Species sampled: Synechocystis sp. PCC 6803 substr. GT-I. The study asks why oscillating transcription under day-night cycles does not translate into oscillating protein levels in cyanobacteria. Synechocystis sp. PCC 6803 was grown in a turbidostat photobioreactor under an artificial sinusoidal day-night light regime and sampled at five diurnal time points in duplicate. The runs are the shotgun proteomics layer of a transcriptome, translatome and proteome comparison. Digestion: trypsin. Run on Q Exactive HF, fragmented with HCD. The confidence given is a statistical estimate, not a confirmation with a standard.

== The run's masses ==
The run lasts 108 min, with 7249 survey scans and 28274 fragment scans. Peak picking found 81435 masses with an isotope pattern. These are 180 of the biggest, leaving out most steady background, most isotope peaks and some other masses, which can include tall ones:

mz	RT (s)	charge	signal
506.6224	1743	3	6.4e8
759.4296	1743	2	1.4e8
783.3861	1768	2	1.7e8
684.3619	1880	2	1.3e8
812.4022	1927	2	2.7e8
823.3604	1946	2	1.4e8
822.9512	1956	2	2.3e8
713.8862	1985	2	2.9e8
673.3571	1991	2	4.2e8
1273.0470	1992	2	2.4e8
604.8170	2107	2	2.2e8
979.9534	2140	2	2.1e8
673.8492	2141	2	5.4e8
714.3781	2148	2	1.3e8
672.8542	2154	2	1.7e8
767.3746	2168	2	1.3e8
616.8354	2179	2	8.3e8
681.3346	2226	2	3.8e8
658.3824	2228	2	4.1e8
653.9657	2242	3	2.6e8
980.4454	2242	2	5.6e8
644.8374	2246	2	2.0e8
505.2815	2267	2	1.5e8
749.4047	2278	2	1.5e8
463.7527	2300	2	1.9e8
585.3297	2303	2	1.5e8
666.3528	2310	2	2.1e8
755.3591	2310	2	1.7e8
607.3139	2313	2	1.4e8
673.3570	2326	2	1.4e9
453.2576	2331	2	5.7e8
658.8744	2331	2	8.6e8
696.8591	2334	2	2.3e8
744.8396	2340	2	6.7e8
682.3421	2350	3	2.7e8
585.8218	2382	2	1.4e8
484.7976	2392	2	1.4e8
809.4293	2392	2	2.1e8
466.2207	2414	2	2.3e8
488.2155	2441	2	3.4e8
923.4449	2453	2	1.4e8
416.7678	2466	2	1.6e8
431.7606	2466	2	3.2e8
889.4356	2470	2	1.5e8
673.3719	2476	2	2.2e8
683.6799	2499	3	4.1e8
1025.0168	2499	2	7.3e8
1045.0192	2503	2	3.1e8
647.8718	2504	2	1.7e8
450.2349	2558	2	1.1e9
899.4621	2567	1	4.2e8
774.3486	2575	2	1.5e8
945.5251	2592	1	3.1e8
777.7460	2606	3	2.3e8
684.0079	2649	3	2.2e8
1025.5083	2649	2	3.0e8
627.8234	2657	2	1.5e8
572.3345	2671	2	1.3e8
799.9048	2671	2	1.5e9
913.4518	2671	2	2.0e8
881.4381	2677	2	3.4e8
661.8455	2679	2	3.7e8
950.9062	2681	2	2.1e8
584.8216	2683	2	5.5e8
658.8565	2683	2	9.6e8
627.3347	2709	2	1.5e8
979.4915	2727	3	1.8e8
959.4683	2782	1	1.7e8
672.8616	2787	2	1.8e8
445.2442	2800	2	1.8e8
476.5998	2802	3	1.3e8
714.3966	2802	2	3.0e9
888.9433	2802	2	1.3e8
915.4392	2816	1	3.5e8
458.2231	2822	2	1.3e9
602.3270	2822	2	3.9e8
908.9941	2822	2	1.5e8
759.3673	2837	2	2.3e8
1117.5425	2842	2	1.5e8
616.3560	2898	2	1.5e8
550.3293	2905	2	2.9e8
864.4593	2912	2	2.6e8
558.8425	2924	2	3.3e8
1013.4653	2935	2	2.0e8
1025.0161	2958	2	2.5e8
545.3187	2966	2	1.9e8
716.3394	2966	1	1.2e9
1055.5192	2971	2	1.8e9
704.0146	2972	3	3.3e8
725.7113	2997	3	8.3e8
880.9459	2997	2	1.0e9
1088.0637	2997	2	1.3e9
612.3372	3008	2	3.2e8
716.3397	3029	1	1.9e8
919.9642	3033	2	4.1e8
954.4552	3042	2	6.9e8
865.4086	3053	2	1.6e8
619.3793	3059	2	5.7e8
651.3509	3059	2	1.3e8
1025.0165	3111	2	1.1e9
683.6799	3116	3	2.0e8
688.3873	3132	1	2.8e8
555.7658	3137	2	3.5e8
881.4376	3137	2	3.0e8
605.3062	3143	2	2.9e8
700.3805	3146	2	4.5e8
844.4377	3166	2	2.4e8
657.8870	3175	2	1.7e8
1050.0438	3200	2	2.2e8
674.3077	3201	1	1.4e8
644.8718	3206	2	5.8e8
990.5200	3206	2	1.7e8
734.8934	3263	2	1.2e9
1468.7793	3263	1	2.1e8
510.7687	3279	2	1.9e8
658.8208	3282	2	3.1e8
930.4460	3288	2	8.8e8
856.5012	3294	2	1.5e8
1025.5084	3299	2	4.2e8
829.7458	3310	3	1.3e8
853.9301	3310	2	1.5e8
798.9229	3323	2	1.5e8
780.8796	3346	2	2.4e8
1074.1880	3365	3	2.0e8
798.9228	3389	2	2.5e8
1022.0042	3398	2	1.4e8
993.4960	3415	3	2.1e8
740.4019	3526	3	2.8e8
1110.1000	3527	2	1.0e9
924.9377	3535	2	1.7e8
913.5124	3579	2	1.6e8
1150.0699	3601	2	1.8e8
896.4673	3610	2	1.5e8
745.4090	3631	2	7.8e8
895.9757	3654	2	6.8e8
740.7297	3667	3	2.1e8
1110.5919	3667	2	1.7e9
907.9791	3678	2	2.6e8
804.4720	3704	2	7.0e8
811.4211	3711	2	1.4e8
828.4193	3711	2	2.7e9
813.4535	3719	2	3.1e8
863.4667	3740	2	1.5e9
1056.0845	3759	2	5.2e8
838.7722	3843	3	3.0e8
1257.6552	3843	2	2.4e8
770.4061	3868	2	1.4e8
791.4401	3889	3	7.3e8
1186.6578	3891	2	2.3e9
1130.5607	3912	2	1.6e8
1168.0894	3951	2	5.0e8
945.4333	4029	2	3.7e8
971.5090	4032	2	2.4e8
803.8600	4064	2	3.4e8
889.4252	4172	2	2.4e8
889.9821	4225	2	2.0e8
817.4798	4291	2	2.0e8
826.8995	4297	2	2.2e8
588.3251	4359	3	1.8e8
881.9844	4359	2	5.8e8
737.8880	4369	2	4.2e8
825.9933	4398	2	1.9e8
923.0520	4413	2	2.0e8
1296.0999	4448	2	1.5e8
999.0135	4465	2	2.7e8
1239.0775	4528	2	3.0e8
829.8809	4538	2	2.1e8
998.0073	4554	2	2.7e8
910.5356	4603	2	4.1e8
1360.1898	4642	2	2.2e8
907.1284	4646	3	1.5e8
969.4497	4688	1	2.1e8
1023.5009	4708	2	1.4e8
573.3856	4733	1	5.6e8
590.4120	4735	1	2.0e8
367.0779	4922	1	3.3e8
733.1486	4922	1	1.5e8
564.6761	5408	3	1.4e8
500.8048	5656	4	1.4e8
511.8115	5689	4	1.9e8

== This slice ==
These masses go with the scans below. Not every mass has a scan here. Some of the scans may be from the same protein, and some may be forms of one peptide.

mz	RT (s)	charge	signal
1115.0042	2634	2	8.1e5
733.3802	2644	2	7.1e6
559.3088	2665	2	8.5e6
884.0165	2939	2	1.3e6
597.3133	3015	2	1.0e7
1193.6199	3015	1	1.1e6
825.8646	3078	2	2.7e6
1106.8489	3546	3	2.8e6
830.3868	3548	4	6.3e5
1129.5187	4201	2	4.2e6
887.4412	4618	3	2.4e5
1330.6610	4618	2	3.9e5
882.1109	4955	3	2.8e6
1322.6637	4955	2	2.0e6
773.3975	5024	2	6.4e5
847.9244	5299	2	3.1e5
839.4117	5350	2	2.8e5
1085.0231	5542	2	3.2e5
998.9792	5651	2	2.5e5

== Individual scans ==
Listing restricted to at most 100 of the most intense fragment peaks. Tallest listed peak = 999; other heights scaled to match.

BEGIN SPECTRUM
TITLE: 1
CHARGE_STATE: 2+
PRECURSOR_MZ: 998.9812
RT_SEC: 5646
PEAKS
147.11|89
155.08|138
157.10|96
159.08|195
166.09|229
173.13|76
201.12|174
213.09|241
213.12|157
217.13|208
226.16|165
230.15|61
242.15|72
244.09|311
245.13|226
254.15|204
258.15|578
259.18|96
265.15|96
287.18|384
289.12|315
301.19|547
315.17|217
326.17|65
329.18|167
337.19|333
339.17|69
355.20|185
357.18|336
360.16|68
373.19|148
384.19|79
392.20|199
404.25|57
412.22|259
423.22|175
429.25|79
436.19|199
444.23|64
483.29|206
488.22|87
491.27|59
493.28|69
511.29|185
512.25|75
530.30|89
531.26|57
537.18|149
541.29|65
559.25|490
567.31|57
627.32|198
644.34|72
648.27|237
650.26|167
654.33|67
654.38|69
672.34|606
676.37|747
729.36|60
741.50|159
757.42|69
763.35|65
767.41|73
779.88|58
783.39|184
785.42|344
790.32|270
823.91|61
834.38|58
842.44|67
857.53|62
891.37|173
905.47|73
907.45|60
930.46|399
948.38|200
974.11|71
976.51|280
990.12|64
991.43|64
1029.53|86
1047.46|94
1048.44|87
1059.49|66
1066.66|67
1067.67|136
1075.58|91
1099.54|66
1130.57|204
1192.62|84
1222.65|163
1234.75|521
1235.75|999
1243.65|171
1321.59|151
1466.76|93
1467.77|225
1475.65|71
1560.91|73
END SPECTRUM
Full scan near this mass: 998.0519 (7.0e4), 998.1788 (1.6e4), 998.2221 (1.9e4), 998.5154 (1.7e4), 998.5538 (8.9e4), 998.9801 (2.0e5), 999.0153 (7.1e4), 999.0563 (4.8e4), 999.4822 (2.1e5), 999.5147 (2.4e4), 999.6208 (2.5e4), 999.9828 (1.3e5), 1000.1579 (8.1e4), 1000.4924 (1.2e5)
Peak labels: a2 = 159.08 | y1 = 166.09 | int AGL = 242.15 | b3 = 244.09 | int PGV = 254.15 | int GVT = 258.15 | y2 = 265.15 | a4 = 329.18 | b4-H2O = 339.17 | int PGVT = 355.20 | b4 = 357.18 | int FDP = 360.16 | int AGLM = 373.19 | int PGVTG = 412.22 | y4 = 423.22 | int LLGC(+57.02) = 444.23 | b5 = 488.22 | int PGVTGV = 511.29 | a6 = 531.26 | b6 = 559.25 | a7 = 644.34 | b7-H2O = 654.33 | b7 = 672.34 | y7 = 676.37 | a8 = 757.42 | b8-H2O = 767.41 | b8 = 785.42 | b9 = 842.44 | b11 = 1059.49 | b13 = 1321.59 | b15 = 1475.65
Putative IDs:
- DAGLMALLGC(+57.02)GFDPGVTGVF | confident, 99%
Source protein: Carboxyaminopropylagmatine dehydrogenase (slr0049, Q55131)

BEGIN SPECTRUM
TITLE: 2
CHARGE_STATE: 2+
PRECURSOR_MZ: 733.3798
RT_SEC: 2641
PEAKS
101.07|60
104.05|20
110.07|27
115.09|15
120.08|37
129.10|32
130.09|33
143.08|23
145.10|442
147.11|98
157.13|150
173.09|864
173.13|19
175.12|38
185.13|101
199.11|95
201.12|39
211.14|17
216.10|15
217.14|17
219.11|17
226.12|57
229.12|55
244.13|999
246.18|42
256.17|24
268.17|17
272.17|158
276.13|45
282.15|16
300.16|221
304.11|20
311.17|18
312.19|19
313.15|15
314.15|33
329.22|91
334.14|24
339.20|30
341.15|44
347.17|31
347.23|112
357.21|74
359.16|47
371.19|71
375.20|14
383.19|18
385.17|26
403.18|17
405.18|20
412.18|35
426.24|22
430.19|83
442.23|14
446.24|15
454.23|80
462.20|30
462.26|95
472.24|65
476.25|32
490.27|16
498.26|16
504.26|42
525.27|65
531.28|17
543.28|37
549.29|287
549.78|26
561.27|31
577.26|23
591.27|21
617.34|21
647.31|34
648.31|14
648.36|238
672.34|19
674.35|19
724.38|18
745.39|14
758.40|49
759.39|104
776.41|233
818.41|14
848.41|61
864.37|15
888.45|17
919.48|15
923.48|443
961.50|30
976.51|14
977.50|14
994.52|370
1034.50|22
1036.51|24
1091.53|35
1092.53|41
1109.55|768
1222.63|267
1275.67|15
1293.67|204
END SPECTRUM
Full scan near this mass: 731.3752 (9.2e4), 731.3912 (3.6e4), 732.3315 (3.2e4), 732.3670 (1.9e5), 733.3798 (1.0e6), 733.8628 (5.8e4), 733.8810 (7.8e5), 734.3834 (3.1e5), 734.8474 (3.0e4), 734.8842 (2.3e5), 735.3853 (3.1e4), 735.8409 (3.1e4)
Peak labels: imm Q = 101.07 | int AA-CO = 115.09 | imm F = 120.08 | y1-H2O = 129.10 | y1-NH3 = 130.09 | int AA = 143.08 | a2 = 145.10 | y1 = 147.11 | int AL-CO = 157.13 | b2 = 173.09 | int TV-CO = 173.13 | int AL = 185.13 | int TV = 201.12 | int AF = 219.11 | b3-H2O = 226.12 | int LD = 229.12 | b3 = 244.13 | y2 = 246.18 | int AAL = 256.17 | int FQ = 276.13 | int ALD = 300.16 | int SDT = 304.11 | y3-H2O = 329.22 | int DAF = 334.14 | b4-H2O = 339.20 | int AFQ = 347.17 | y3 = 347.23 | b4 = 357.21 | int AALD = 371.19 | int FQV = 375.20 | int VSDT = 403.18 | int QVSD = 430.19 | int AFQV = 446.24 | b5-H2O = 454.23 | int DAFQ = 462.20 | y4 = 462.26 | b5 = 472.24 | b6-H2O = 525.27 | y5-H2O = 531.28 | b6 = 543.28 | y5 = 549.29 | y6 = 648.36 | b7-H2O = 672.34 | precursor-H2O++ = 724.38 | y7-H2O = 758.40 | y7-NH3 = 759.39 | y7 = 776.41 | y8 = 923.48 | y9-H2O = 976.51 | y9-NH3 = 977.50 | y9 = 994.52 | y10-H2O = 1091.53 | y10-NH3 = 1092.53 | y10 = 1109.55 | y11 = 1222.63 | y12-H2O = 1275.67 | y12 = 1293.67
Putative IDs:
- TAALDAFQVSDTVK | confident, 99%
Source protein: Carboxyaminopropylagmatine dehydrogenase (slr0049, Q55131)

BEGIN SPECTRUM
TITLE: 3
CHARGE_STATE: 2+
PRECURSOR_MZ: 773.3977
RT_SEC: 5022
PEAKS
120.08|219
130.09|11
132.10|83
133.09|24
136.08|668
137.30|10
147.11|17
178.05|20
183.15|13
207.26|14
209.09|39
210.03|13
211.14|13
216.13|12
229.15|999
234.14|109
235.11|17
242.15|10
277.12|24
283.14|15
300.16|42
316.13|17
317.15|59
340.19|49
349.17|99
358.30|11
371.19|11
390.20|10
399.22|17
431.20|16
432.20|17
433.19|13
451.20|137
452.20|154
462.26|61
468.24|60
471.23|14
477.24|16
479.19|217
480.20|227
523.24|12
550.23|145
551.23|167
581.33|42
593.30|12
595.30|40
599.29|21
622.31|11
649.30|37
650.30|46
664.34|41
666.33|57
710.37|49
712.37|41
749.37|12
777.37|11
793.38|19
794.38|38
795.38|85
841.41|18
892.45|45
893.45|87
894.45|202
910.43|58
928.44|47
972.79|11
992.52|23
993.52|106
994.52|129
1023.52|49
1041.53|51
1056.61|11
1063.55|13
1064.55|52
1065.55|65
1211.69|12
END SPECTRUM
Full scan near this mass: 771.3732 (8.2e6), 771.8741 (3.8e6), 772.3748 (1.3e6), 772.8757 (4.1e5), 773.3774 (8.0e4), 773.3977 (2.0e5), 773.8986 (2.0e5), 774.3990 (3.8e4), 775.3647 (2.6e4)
Peak labels: imm F = 120.08 | y1 = 132.10 | y2-H2O = 211.14 | y2 = 229.15 | y3-H2O = 340.19 | int LEQ = 371.19 | int LFE = 390.20 | int PLEQ = 468.24 | b4 = 471.23 | int ESLF = 477.24 | int PLEQL = 581.33 | b5 = 599.29 | int PLEQLE = 710.37 | b6 = 712.37 | b7 = 841.41 | b8-H2O = 910.43 | b8 = 928.44 | b9-H2O = 1023.52 | b9 = 1041.53
Putative IDs:
- MPLEQLESLFEPL | confident, 99%
Source protein: Sulfite reductase [ferredoxin] (sir, P72854)

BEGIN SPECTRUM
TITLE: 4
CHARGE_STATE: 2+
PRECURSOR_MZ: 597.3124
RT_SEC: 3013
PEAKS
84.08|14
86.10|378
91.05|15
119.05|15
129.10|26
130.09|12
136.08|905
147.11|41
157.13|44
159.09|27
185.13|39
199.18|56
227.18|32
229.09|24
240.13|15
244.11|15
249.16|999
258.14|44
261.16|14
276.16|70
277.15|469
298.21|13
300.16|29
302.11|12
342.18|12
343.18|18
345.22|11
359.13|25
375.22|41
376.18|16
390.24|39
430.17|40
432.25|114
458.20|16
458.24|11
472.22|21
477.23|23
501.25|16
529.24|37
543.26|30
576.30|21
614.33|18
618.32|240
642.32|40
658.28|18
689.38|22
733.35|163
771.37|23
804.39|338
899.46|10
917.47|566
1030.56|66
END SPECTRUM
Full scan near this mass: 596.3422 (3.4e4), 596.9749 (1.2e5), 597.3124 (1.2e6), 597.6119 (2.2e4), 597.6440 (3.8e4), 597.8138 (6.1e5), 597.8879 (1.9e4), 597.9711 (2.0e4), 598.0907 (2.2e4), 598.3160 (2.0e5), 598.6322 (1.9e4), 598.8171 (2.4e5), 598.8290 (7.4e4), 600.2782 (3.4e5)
Peak labels: imm K-NH3 = 84.08 | imm L/I = 86.10 | y1-H2O = 129.10 | y1-NH3 = 130.09 | imm Y = 136.08 | y1 = 147.11 | int LA-CO = 157.13 | imm W = 159.09 | int LA = 185.13 | int LL-CO = 199.18 | int LL = 227.18 | int WG = 244.11 | a2 = 249.16 | y2-H2O = 258.14 | y2 = 276.16 | b2 = 277.15 | int LLA = 298.21 | int LAD = 300.16 | int DW = 302.11 | int WGV = 343.18 | int DWG = 359.13 | y3 = 375.22 | b3 = 390.24 | int ADWG = 430.17 | y4 = 432.25 | int DWGV = 458.20 | int WGVE = 472.22 | b5 = 576.30 | y5 = 618.32 | y6 = 733.35 | y7 = 804.39 | y8-H2O = 899.46 | y8 = 917.47 | y9 = 1030.56
Putative IDs:
- YLLADWGVEK | confident, 99%
Source protein: Sulfite reductase [ferredoxin] (sir, P72854)

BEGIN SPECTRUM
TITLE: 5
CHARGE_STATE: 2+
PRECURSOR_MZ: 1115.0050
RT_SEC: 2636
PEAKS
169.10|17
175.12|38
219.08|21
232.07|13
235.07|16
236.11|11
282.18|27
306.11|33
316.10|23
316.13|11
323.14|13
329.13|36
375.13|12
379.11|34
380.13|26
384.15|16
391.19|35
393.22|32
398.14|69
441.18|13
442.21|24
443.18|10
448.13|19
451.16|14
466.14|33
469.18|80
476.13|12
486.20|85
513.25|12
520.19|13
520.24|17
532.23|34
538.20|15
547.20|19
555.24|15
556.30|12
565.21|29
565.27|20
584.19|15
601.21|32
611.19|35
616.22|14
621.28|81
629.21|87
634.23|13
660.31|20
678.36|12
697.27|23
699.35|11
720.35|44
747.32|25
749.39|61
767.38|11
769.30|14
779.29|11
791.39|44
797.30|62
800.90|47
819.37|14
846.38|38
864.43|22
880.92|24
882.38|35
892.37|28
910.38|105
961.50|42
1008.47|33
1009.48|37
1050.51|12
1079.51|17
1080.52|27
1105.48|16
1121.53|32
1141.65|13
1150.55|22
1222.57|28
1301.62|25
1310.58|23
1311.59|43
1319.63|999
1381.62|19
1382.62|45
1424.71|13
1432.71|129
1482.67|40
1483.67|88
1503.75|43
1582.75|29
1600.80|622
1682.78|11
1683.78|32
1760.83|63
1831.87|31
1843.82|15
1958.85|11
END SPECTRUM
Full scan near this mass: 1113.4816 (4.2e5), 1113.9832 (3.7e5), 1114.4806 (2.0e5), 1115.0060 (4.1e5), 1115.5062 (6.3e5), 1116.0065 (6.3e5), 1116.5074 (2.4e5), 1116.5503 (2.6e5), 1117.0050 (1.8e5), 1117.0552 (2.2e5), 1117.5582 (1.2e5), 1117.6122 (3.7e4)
Peak labels: int PA = 169.10 | y1 = 175.12 | int M(+15.99)A = 219.08 | int AC(+57.02) = 232.07 | int SM(+15.99) = 235.07 | int PAL = 282.18 | int SM(+15.99)A = 306.11 | int AC(+57.02)P = 329.13 | int M(+15.99)AC(+57.02) = 379.11 | b3-H2O = 380.13 | y3 = 391.19 | b3 = 398.14 | a4 = 441.18 | int C(+57.02)PAL = 442.21 | b4-H2O = 451.16 | int SM(+15.99)AC(+57.02) = 466.14 | b4 = 469.18 | y4 = 520.24 | b5-CH4SO = 565.21 | a5 = 601.21 | b5-H2O = 611.19 | y5 = 621.28 | b5 = 629.21 | y12++ = 660.31 | y6 = 720.35 | a7 = 769.30 | b7-H2O = 779.29 | y7 = 791.39 | b7 = 797.30 | y15++ = 800.90 | b8-CH4SO = 846.38 | y16++ = 880.92 | a8 = 882.38 | b8-H2O = 892.37 | b8 = 910.38 | y9 = 961.50 | y10 = 1121.53 | y11 = 1222.57 | y12-H2O = 1301.62 | y12 = 1319.63 | y13 = 1432.71 | y14 = 1503.75 | y15 = 1600.80 | y16 = 1760.83 | y17 = 1831.87
Putative IDs:
- YSM(+15.99)AC(+57.02)PALPTC(+57.02)GLAVTESER | confident, 99%
Source protein: Sulfite reductase [ferredoxin] (sir, P72854)

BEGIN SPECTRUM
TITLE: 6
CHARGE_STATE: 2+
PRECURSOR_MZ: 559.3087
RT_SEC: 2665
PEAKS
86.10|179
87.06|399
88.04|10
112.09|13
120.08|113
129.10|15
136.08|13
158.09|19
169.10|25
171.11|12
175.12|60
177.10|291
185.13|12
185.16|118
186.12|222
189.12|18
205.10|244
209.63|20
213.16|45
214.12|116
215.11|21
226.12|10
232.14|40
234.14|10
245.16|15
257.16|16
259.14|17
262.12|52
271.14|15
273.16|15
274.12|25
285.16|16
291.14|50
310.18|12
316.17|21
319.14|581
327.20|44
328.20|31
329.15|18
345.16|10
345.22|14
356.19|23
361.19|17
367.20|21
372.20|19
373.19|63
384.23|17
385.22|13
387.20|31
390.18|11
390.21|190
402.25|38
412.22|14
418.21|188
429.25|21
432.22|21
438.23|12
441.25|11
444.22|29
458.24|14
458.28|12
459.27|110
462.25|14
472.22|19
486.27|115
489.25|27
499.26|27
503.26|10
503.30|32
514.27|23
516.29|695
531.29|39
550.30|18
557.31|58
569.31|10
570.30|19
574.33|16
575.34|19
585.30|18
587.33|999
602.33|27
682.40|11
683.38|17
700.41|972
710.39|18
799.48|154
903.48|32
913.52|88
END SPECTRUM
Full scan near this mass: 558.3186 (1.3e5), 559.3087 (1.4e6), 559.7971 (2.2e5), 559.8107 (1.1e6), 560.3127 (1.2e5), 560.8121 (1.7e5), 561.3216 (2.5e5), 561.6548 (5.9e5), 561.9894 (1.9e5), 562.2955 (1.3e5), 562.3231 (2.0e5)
Peak labels: imm L/I = 86.10 | imm N = 87.06 | imm R-NH3 = 112.09 | imm F = 120.08 | y1-NH3 = 158.09 | int GL = 171.11 | y1 = 175.12 | a2 = 177.10 | int LA = 185.13 | int VL-CO = 185.16 | int NV-CO = 186.12 | b2 = 205.10 | int VL = 213.16 | int NV = 214.12 | y2-NH3 = 215.11 | y2 = 232.14 | int FN = 262.12 | int GGGL = 285.16 | a3 = 291.14 | b3 = 319.14 | int NVL = 327.20 | y3-NH3 = 328.20 | y3 = 345.22 | int FNV = 361.19 | y4-NH3 = 385.22 | a4 = 390.21 | y4 = 402.25 | b4 = 418.21 | y5 = 459.27 | y6-NH3 = 499.26 | a5 = 503.30 | b5-NH3 = 514.27 | y6 = 516.29 | b5 = 531.29 | precursor-H2O++ = 550.30 | y7-NH3 = 570.30 | a6 = 574.33 | b6-NH3 = 585.30 | y7 = 587.33 | b6 = 602.33 | y8-NH3 = 683.38 | y8 = 700.41 | y9 = 799.48 | y10 = 913.52
Putative IDs:
- GFNVLAGGGLGR | confident, 99%
Source protein: Sulfite reductase [ferredoxin] (sir, P72854)

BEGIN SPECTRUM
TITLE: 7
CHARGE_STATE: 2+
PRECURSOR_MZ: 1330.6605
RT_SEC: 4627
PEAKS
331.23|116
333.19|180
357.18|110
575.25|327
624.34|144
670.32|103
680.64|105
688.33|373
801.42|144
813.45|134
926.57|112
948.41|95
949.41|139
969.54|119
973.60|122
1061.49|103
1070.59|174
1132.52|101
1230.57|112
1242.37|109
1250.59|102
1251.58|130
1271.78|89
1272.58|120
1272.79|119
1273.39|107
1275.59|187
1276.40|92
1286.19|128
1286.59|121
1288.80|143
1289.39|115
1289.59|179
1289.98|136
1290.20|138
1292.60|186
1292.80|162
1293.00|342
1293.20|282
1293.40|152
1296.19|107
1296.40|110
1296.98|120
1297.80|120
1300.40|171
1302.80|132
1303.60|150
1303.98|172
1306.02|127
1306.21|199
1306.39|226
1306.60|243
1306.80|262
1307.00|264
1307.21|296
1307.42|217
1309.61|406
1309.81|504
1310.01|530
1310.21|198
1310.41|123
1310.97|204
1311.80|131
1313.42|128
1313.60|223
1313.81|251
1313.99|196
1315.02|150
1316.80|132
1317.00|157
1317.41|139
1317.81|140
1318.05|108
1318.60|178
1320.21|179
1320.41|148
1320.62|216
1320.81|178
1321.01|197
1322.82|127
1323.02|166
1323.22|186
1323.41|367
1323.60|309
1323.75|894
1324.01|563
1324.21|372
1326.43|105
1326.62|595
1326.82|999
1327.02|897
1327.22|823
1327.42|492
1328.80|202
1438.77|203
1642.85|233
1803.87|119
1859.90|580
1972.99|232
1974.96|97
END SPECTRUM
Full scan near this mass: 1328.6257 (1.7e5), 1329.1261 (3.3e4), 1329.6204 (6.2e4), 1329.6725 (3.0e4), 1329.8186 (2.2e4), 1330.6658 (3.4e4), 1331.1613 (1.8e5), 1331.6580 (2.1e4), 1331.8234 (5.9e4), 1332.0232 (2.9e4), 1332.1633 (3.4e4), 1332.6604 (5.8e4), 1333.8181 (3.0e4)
Peak labels: y3 = 331.23 | b4 = 357.18 | b6 = 575.25 | b7-CH4SO = 624.34 | b7-H2O = 670.32 | b7 = 688.33 | b8 = 801.42 | y7 = 813.45 | y9 = 969.54 | y10 = 1070.59 | y14 = 1438.77 | y16 = 1642.85 | y18 = 1859.90 | y19 = 1972.99
Putative IDs:
- DAGLM(+15.99)ALLGC(+57.02)GFDPGVTGVFTAYALK | fairly confident, 90%
Source protein: Carboxyaminopropylagmatine dehydrogenase (slr0049, Q55131)

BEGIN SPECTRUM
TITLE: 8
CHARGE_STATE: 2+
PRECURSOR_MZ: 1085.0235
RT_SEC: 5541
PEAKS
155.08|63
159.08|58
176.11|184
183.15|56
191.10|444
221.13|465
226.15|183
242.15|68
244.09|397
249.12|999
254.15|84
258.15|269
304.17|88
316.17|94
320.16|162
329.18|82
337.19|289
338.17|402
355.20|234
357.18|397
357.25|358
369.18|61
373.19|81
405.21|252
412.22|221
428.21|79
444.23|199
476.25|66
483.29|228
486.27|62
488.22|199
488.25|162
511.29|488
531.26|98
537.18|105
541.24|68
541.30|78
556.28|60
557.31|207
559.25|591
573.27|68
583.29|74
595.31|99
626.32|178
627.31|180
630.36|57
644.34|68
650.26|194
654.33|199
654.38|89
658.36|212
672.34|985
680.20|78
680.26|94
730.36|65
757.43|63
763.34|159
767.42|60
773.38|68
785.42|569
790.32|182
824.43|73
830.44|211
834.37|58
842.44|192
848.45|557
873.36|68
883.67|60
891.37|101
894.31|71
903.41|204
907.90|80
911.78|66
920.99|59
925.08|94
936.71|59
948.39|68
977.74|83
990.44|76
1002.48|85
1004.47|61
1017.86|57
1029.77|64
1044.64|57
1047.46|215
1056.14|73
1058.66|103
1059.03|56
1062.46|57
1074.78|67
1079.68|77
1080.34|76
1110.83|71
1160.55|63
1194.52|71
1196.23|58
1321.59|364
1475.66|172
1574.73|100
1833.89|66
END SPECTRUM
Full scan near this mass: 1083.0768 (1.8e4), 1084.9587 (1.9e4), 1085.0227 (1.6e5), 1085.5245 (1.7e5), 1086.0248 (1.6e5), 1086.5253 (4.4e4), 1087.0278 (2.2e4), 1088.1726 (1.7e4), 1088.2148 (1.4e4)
Relative to scan 1, the neutral mass is about 172.08 Da heavier. The peaks in common include that scan's b4, b5, b6, b7, b8, b9, b13 and b15. Moved by the same mass: that scan's y1 to 338.17 (y3 here), y4 to 595.31 (y6 here), y7 to 848.45 (y9 here).
Peak labels: a2 = 159.08 | y2 = 191.10 | int AGL = 242.15 | b3 = 244.09 | int PGV = 254.15 | int GVT = 258.15 | int GVF = 304.17 | int LMA = 316.17 | y3-H2O = 320.16 | a4 = 329.18 | y3 = 338.17 | int PGVT = 355.20 | b4 = 357.18 | int DPGV = 369.18 | int AGLM = 373.19 | int TGVF = 405.21 | int PGVTG = 412.22 | int LLGC(+57.02) = 444.23 | y5-H2O = 476.25 | b5 = 488.22 | int PGVTGV = 511.29 | a6 = 531.26 | b6-H2O = 541.24 | b6 = 559.25 | y6 = 595.31 | a7 = 644.34 | b7-H2O = 654.33 | b7 = 672.34 | a8 = 757.43 | b8-H2O = 767.42 | b8 = 785.42 | b9-H2O = 824.43 | y9-H2O = 830.44 | b9 = 842.44 | y9 = 848.45 | b10 = 1002.48 | b13 = 1321.59 | b15 = 1475.66 | b16 = 1574.73
Putative IDs:
- DAGLMALLGC(+57.02)GFDPGVTGVFTA | confident, 99%
Source protein: Carboxyaminopropylagmatine dehydrogenase (slr0049, Q55131)

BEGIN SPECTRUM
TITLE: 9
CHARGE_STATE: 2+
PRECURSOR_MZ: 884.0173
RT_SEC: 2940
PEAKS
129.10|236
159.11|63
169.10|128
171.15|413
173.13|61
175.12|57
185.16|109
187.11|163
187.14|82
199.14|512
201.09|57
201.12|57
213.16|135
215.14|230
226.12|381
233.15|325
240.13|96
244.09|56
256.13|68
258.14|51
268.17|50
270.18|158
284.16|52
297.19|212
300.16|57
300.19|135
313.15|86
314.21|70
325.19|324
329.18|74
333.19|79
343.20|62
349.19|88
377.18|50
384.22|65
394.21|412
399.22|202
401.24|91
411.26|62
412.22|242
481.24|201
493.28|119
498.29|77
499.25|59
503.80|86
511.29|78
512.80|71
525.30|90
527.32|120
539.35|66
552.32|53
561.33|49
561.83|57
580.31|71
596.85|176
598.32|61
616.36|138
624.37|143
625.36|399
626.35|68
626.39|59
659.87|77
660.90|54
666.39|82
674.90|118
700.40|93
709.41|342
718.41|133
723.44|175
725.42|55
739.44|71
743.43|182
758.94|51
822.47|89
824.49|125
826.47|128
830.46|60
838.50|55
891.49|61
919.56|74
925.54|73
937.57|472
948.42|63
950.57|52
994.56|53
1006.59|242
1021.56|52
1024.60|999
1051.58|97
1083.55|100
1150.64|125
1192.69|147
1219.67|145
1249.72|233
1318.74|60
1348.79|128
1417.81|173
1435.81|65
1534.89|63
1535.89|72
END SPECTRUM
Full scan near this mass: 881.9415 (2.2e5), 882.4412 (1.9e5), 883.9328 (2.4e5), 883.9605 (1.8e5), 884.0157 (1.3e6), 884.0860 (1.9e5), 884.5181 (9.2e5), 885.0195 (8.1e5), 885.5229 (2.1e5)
Peak labels: int VS-CO = 159.11 | int PA = 169.10 | a2 = 171.15 | int VT-CO = 173.13 | int VL-CO = 185.16 | int VS = 187.11 | b2 = 199.14 | int AE = 201.09 | int VT = 201.12 | int VL = 213.16 | y2-H2O = 215.14 | int PAG = 226.12 | y2 = 233.15 | int EK-H2O = 240.13 | int SPA = 256.13 | int EK = 258.14 | b3 = 270.18 | int VAE = 300.16 | int SVL = 300.19 | int SPAG = 313.15 | y3-H2O = 314.21 | int PAGV = 325.19 | int AEK = 329.18 | int GVSV = 343.20 | b4 = 399.22 | y4-H2O = 401.24 | int PVTL = 411.26 | int PAGVS = 412.22 | int PVTLS = 498.29 | b10-H2O++ = 503.80 | int PAGVSV = 511.29 | b10++ = 512.80 | b5 = 527.32 | b11-H2O++ = 552.32 | b11++ = 561.33 | b11++ isotope = 561.83 | b12++ = 596.85 | b13-H2O++ = 616.36 | b6 = 624.37 | b13++ = 625.36 | b14++ = 674.90 | b15-H2O++ = 709.41 | b15++ = 718.41 | b7 = 723.44 | y8-H2O = 725.42 | y8 = 743.43 | b16-H2O++ = 758.94 | b8 = 824.49 | y9 = 830.46 | b9-H2O = 919.56 | y10-H2O = 925.54 | b9 = 937.57 | b10-H2O = 1006.59 | b10 = 1024.60 | b12 = 1192.69 | b13 = 1249.72 | b14 = 1348.79 | b15-H2O = 1417.81 | b15 = 1435.81 | b16 = 1534.89 | b16 isotope = 1535.89
Putative IDs:
- VVAEKPVTLSPAGVSVLT | confident, 99%
Source protein: OmpR subfamily (sll1330, P74541)

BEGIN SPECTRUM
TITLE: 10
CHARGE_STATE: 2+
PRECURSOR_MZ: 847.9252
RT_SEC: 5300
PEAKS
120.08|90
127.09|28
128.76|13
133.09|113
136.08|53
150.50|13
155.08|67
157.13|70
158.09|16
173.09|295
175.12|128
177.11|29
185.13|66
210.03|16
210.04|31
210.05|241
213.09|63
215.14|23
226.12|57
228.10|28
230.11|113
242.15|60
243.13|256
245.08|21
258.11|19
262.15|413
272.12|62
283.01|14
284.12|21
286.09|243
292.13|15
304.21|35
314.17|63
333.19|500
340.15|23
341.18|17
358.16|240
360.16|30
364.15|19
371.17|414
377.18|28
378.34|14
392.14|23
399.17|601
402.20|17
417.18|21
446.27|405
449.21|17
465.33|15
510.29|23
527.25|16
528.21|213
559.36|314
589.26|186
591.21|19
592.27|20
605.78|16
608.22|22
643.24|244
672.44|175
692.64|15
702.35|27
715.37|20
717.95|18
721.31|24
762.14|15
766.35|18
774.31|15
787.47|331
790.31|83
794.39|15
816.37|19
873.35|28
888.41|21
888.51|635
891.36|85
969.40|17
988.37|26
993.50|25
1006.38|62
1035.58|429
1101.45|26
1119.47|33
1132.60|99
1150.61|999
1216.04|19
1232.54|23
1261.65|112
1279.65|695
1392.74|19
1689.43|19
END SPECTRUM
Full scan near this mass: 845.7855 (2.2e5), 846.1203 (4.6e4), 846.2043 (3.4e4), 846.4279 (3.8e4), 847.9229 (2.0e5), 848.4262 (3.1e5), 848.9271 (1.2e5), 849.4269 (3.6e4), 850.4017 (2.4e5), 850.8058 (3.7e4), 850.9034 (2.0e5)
Peak labels: imm F = 120.08 | int AL-CO = 157.13 | y1-NH3 = 158.09 | y1 = 175.12 | int AL = 185.13 | int LE-CO = 215.14 | int LE = 243.13 | int ED = 245.08 | y2 = 262.15 | int ALE = 314.17 | y3 = 333.19 | int LED-H2O = 340.15 | int LED = 358.16 | int DFT = 364.15 | int EDF = 392.14 | y4 = 446.27 | y5 = 559.36 | y6 = 672.44 | y7 = 787.47 | y8 = 888.51 | y9 = 1035.58 | y10-H2O = 1132.60 | y10 = 1150.61 | y11-H2O = 1261.65 | y11 = 1279.65 | y12 = 1392.74
Putative IDs:
- C(+57.02)AALEDFTDILLASR | confident, 99%
Source protein: Carboxyaminopropylagmatine dehydrogenase (slr0049, Q55131)

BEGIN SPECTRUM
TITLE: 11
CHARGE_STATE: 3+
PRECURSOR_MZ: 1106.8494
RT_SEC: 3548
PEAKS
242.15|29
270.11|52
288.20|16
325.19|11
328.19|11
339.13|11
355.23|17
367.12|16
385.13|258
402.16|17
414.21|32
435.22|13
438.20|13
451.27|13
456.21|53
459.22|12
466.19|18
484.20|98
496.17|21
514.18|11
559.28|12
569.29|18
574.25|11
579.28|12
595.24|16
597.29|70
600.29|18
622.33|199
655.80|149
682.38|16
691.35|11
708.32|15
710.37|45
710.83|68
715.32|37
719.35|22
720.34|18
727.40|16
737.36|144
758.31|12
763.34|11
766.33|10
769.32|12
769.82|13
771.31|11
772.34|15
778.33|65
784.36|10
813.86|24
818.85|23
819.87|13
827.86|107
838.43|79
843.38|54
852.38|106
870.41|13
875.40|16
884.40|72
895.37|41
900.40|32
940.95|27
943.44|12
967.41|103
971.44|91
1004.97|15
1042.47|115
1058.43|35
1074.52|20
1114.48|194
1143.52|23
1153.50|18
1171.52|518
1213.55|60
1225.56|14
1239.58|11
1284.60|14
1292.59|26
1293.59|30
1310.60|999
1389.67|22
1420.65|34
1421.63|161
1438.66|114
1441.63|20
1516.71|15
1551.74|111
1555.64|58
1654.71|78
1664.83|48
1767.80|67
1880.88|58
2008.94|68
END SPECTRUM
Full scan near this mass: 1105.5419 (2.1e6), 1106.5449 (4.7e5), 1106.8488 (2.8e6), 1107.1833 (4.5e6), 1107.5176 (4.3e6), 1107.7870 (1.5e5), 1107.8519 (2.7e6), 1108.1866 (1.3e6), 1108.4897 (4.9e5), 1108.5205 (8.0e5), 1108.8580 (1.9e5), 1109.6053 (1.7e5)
Peak labels: int LQ = 242.15 | int PGD = 270.11 | y2 = 288.20 | int QPV = 325.19 | int DVL = 328.19 | int LLQ = 355.23 | int PGDD = 385.13 | b3 = 414.21 | y3 = 451.27 | int PVFD = 459.22 | int PGDDV = 484.20 | int PVFDD = 574.25 | int PGDDVL = 597.29 | b4 = 600.29 | y5 = 622.33 | y11++ = 655.80 | y12-H2O++ = 710.83 | b5 = 715.32 | y6-NH3 = 720.34 | y6 = 737.36 | b15-H2O++ = 769.32 | b15-H2O++ isotope = 769.82 | b6 = 772.34 | b15++ = 778.33 | b16-H2O++ = 818.85 | b16++ = 827.86 | b7 = 843.38 | y7 = 852.38 | b17-H2O++ = 875.40 | b17++ = 884.40 | b8 = 900.40 | b18++ = 940.95 | a9 = 943.44 | y8 = 967.41 | b9 = 971.44 | b19++ = 1004.97 | b10 = 1042.47 | y19++ = 1074.52 | y9 = 1114.48 | a11 = 1143.52 | b11-H2O = 1153.50 | b11 = 1171.52 | y10 = 1213.55 | b23-NH3++ = 1225.56 | y11-H2O = 1292.59 | y11-H2O isotope = 1293.59 | y11 = 1310.60 | y12-H2O = 1420.65 | y12-NH3 = 1421.63 | y12 = 1438.66 | y13 = 1551.74 | b15 = 1555.64 | b16 = 1654.71 | y14 = 1664.83 | b17 = 1767.80 | b18 = 1880.88 | b19 = 2008.94
Putative IDs:
- IYHWDGAGAAEPGDDVLLQPVFDDN(+0.98)GNYIR | confident, 99%
Source protein: Sll1338 protein (sll1338, P74534)

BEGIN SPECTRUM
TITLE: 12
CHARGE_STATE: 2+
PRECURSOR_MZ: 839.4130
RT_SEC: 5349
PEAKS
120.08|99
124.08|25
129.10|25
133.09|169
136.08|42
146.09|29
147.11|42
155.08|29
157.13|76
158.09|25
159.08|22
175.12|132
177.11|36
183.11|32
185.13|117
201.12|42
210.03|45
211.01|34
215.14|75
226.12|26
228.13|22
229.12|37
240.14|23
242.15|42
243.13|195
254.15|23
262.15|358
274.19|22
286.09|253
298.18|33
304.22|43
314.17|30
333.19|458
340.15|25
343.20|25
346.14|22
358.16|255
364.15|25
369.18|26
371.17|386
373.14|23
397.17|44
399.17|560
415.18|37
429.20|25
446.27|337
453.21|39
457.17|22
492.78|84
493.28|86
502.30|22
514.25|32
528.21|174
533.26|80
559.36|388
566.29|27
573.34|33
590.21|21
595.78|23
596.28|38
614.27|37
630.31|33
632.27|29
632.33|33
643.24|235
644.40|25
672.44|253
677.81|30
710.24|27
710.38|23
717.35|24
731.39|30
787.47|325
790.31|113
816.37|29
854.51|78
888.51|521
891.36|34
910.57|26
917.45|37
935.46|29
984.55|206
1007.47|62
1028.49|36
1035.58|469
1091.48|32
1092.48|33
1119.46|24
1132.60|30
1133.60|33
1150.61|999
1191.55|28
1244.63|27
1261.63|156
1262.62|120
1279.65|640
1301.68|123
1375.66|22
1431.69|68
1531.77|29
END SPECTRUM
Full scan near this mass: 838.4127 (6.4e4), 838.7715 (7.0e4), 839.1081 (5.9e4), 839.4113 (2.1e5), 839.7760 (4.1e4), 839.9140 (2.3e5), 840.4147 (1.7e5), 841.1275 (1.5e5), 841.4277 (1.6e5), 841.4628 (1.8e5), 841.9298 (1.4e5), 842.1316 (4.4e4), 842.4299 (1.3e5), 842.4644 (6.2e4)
Relative to scan 10, the neutral mass is about 17.02 Da lighter. Recurring here: that scan's y4, y5, y6, y7, y8, y9, y10 and y11.
Peak labels: imm F = 120.08 | int AL-CO = 157.13 | y1-NH3 = 158.09 | int AS = 159.08 | y1 = 175.12 | int AL = 185.13 | int DI-CO = 201.12 | int LE-CO = 215.14 | int DI = 229.12 | int LE = 243.13 | y2 = 262.15 | b3 = 286.09 | int ALE = 314.17 | y3 = 333.19 | int LED-H2O = 340.15 | int DFT-H2O = 346.14 | int LED = 358.16 | int DFT = 364.15 | a4 = 371.17 | b4 = 399.17 | int ALED = 429.20 | y4 = 446.27 | b5 = 528.21 | y5 = 559.36 | b6 = 643.24 | y6 = 672.44 | y7 = 787.47 | b7 = 790.31 | y8 = 888.51 | b8 = 891.36 | y9 = 1035.58 | y10-H2O = 1132.60 | y10-H2O isotope = 1133.60 | y10 = 1150.61 | y11-H2O = 1261.63 | y11-NH3 = 1262.62 | y11 = 1279.65
Putative IDs:
- C(+39.99)AALEDFTDILLASR | leaning, 70%
Source protein: Carboxyaminopropylagmatine dehydrogenase (slr0049, Q55131), if the peptide is right

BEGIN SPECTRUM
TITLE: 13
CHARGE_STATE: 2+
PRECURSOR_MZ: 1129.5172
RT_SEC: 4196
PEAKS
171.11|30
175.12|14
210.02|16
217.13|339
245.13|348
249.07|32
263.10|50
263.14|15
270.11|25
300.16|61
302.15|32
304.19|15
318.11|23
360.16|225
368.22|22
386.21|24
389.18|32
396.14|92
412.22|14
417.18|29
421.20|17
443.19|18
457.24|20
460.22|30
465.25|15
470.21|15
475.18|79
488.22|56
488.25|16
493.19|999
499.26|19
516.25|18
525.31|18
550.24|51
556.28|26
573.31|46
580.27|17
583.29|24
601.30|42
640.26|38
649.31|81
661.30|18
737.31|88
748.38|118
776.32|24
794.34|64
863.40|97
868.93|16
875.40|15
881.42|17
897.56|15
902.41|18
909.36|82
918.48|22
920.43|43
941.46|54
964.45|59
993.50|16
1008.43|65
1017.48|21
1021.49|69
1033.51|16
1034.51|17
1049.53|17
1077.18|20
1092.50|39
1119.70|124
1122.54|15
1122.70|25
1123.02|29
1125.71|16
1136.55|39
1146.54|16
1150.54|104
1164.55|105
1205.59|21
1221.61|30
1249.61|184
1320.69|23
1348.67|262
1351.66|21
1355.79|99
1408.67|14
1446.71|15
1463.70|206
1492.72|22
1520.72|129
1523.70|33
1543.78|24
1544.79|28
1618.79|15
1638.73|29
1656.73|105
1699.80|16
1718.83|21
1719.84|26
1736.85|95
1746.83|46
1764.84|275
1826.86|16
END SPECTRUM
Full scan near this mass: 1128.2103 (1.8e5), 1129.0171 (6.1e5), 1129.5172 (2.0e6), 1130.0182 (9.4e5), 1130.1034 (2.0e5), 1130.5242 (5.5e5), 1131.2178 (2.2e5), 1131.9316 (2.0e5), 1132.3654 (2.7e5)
Peak labels: b2 = 171.11 | int PF-CO = 217.13 | int PF = 245.13 | y2 = 249.07 | int FD = 263.10 | int N(+0.98)GP = 270.11 | b3 = 300.16 | int MGL = 302.15 | int GEM = 318.11 | int PFD = 360.16 | y3 = 396.14 | int N(+0.98)GPF = 417.18 | int PWH = 421.20 | a5 = 460.22 | int HEVV = 465.25 | b5-H2O = 470.21 | y4-H2O = 475.18 | b5 = 488.22 | y4 = 493.19 | int PWHE = 550.24 | a6 = 573.31 | b6-H2O = 583.29 | b6 = 601.30 | y5 = 640.26 | int PWHEV = 649.31 | y6 = 737.31 | int PWHEVV = 748.38 | y7-H2O = 776.32 | y7 = 794.34 | y8 = 909.36 | a9 = 993.50 | y9 = 1008.43 | b9 = 1021.49 | a10 = 1122.54 | b10 = 1150.54 | a11 = 1221.61 | b11 = 1249.61 | b12 = 1348.67 | b13 = 1463.70 | a14 = 1492.72 | b14 = 1520.72 | y14-H2O = 1638.73 | y14 = 1656.73 | a16 = 1736.85 | b16-H2O = 1746.83 | b16 = 1764.84
Putative IDs:
- LGEMGLPWHEVVN(+0.98)GPFPFDD with an M+1 precursor | fairly confident, 90%
Source protein: Carboxyaminopropylagmatine dehydrogenase (slr0049, Q55131)

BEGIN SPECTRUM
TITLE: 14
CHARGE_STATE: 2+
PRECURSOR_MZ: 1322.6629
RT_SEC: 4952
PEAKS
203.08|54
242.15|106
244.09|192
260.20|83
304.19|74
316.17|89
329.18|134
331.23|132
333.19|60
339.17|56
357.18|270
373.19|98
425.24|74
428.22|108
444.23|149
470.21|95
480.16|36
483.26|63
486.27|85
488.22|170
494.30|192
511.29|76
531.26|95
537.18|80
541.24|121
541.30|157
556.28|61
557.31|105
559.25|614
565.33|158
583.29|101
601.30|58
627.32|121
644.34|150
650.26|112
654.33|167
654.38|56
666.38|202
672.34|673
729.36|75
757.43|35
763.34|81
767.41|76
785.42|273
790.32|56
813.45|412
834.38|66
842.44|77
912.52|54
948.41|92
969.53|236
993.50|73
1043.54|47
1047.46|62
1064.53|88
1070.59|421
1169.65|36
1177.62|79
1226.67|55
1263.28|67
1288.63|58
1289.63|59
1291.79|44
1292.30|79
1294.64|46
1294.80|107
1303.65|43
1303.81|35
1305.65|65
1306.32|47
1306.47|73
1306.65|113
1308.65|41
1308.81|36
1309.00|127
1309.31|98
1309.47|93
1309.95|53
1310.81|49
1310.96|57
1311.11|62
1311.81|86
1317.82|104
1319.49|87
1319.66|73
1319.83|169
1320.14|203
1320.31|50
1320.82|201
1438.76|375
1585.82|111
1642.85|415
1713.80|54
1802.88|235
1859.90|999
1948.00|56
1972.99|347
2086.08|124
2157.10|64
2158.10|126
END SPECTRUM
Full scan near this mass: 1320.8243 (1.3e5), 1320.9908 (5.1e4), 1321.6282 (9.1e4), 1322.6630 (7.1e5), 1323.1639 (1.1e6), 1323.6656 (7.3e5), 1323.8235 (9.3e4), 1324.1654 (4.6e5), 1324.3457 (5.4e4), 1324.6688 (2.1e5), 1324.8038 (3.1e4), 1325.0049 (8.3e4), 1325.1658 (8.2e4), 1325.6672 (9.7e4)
Compared with scan 7, this peptide measures about 16.00 Da lighter. The peaks in common include that scan's y3, y7, y9, y10, y14, y16, y18 and y19. Moved by the same mass: scan 7's b6 to 559.25, b7 to 672.34, b8 to 785.42.
Peak labels: int MA = 203.08 | int AGL = 242.15 | b3 = 244.09 | y2 = 260.20 | int LMA = 316.17 | a4 = 329.18 | y3 = 331.23 | b4-H2O = 339.17 | b4 = 357.18 | int AGLM = 373.19 | int LLGC(+57.02) = 444.23 | b5-H2O = 470.21 | int C(+57.02)GFD = 480.16 | b5 = 488.22 | y4 = 494.30 | int PGVTGV = 511.29 | a6 = 531.26 | b6-H2O = 541.24 | b6 = 559.25 | y5 = 565.33 | a7 = 644.34 | b7-H2O = 654.33 | y6 = 666.38 | b7 = 672.34 | a8 = 757.43 | b8-H2O = 767.41 | b8 = 785.42 | y7 = 813.45 | b9 = 842.44 | y8 = 912.52 | y9 = 969.53 | y20++ = 1043.54 | y10 = 1070.59 | y11 = 1169.65 | y12 = 1226.67 | y14 = 1438.76 | y15 = 1585.82 | y16 = 1642.85 | y17 = 1802.88 | y18 = 1859.90 | y19 = 1972.99 | y20 = 2086.08 | y21 = 2157.10 | y21 isotope = 2158.10
Putative IDs:
- DAGLMALLGC(+57.02)GFDPGVTGVFTAYALK | confident, 99%
Source protein: Carboxyaminopropylagmatine dehydrogenase (slr0049, Q55131)

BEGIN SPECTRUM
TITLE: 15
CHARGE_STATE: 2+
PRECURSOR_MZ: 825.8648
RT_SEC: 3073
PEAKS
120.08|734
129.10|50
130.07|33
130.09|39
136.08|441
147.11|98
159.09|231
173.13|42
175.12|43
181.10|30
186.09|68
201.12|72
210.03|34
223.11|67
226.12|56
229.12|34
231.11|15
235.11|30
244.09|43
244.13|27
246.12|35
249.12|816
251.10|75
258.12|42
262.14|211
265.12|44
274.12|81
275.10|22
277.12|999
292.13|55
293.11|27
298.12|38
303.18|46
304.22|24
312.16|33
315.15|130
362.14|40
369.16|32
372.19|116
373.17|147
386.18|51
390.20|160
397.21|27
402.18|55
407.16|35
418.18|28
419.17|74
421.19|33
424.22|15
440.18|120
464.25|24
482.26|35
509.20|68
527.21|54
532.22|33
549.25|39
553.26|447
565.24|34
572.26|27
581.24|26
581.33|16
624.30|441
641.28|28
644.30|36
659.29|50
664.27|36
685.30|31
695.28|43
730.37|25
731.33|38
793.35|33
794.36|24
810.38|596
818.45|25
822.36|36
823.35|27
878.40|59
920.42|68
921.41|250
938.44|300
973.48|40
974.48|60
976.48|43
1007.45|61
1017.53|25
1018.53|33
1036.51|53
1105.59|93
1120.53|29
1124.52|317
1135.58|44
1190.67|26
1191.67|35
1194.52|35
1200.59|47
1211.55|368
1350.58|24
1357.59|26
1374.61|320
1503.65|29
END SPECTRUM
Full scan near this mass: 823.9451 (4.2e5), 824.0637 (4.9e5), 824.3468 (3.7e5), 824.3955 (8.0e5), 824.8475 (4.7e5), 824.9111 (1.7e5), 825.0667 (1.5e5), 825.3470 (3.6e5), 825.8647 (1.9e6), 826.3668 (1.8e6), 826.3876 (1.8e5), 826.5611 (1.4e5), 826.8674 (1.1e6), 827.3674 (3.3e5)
Peak labels: imm F = 120.08 | y1-H2O = 129.10 | y1-NH3 = 130.09 | imm Y = 136.08 | y1 = 147.11 | imm W = 159.09 | int YS-CO = 223.11 | int AY = 235.11 | int QD = 244.09 | y2-H2O = 244.13 | int SW-CO = 246.12 | a2 = 249.12 | int YS = 251.10 | int WA = 258.12 | y2 = 262.14 | int EY-CO = 265.12 | int SW = 274.12 | int EY-H2O = 275.10 | b2 = 277.12 | int YQ = 292.13 | int EY = 293.11 | int WQ = 315.15 | y3-H2O = 372.19 | y3-NH3 = 373.17 | int QWA = 386.18 | y3 = 390.20 | int SWQ = 402.18 | int YQD = 407.16 | int WAY = 421.19 | b3 = 440.18 | b4-H2O = 509.20 | b4 = 527.21 | int QWAY = 549.25 | y4 = 553.26 | int YSWQ = 565.24 | int WQWA = 572.26 | y5 = 624.30 | b5-H2O = 695.28 | y6-NH3 = 793.35 | y6 = 810.38 | b6-H2O = 823.35 | y7-H2O = 920.42 | y7-NH3 = 921.41 | y7 = 938.44 | y8 = 1124.52 | y9-NH3 = 1194.52 | y9 = 1211.55 | y10-NH3 = 1357.59 | y10 = 1374.61 | y11 = 1503.65
Putative IDs:
- FEYSWQWAYQDK | confident, 99%
Source protein: Carboxyaminopropylagmatine dehydrogenase (slr0049, Q55131)

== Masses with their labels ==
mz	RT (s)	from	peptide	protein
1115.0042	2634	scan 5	YSM(+15.99)AC(+57.02)PALPTC(+57.02)GLAVTESER	sir
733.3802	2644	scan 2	TAALDAFQVSDTVK	slr0049
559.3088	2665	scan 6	GFNVLAGGGLGR	sir
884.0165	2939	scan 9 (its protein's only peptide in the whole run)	VVAEKPVTLSPAGVSVLT	OmpR subfamily (P74541) (rests on one peptide)
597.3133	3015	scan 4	YLLADWGVEK	sir
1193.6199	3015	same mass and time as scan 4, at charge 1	YLLADWGVEK	sir
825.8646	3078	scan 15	FEYSWQWAYQDK	slr0049
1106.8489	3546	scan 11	IYHWDGAGAAEPGDDVLLQPVFDDN(+0.98)GNYIR	Sll1338 protein (P74534)
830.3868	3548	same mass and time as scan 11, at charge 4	IYHWDGAGAAEPGDDVLLQPVFDDN(+0.98)GNYIR	Sll1338 protein (P74534)
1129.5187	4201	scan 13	LGEMGLPWHEVVN(+0.98)GPFPFDD with an M+1 precursor	slr0049
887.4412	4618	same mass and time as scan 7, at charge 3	DAGLM(+15.99)ALLGC(+57.02)GFDPGVTGVFTAYALK	slr0049
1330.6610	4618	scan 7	DAGLM(+15.99)ALLGC(+57.02)GFDPGVTGVFTAYALK	slr0049
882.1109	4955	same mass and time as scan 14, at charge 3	DAGLMALLGC(+57.02)GFDPGVTGVFTAYALK	slr0049
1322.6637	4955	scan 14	DAGLMALLGC(+57.02)GFDPGVTGVFTAYALK	slr0049
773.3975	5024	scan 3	MPLEQLESLFEPL	sir
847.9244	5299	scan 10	C(+57.02)AALEDFTDILLASR	slr0049
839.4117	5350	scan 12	C(+39.99)AALEDFTDILLASR (uncertain)	slr0049, if the peptide is right
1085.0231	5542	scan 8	DAGLMALLGC(+57.02)GFDPGVTGVFTA	slr0049
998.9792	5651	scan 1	DAGLMALLGC(+57.02)GFDPGVTGVF	slr0049

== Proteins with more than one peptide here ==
- Scans 1, 2, 7, 8, 10, 13, 14 and 15: 7 peptides of Carboxyaminopropylagmatine dehydrogenase (slr0049, Q55131). These scans cover residues 20-34, 53-66, 113-124, 127-152 and 379-398 of its 398 residues. Scan 12 may belong here too.
- Scans 3, 4, 5 and 6: 4 peptides of Sulfite reductase [ferredoxin] (sir, P72854). These scans cover residues 262-273, 323-332, 447-466 and 539-551 of its 635 residues.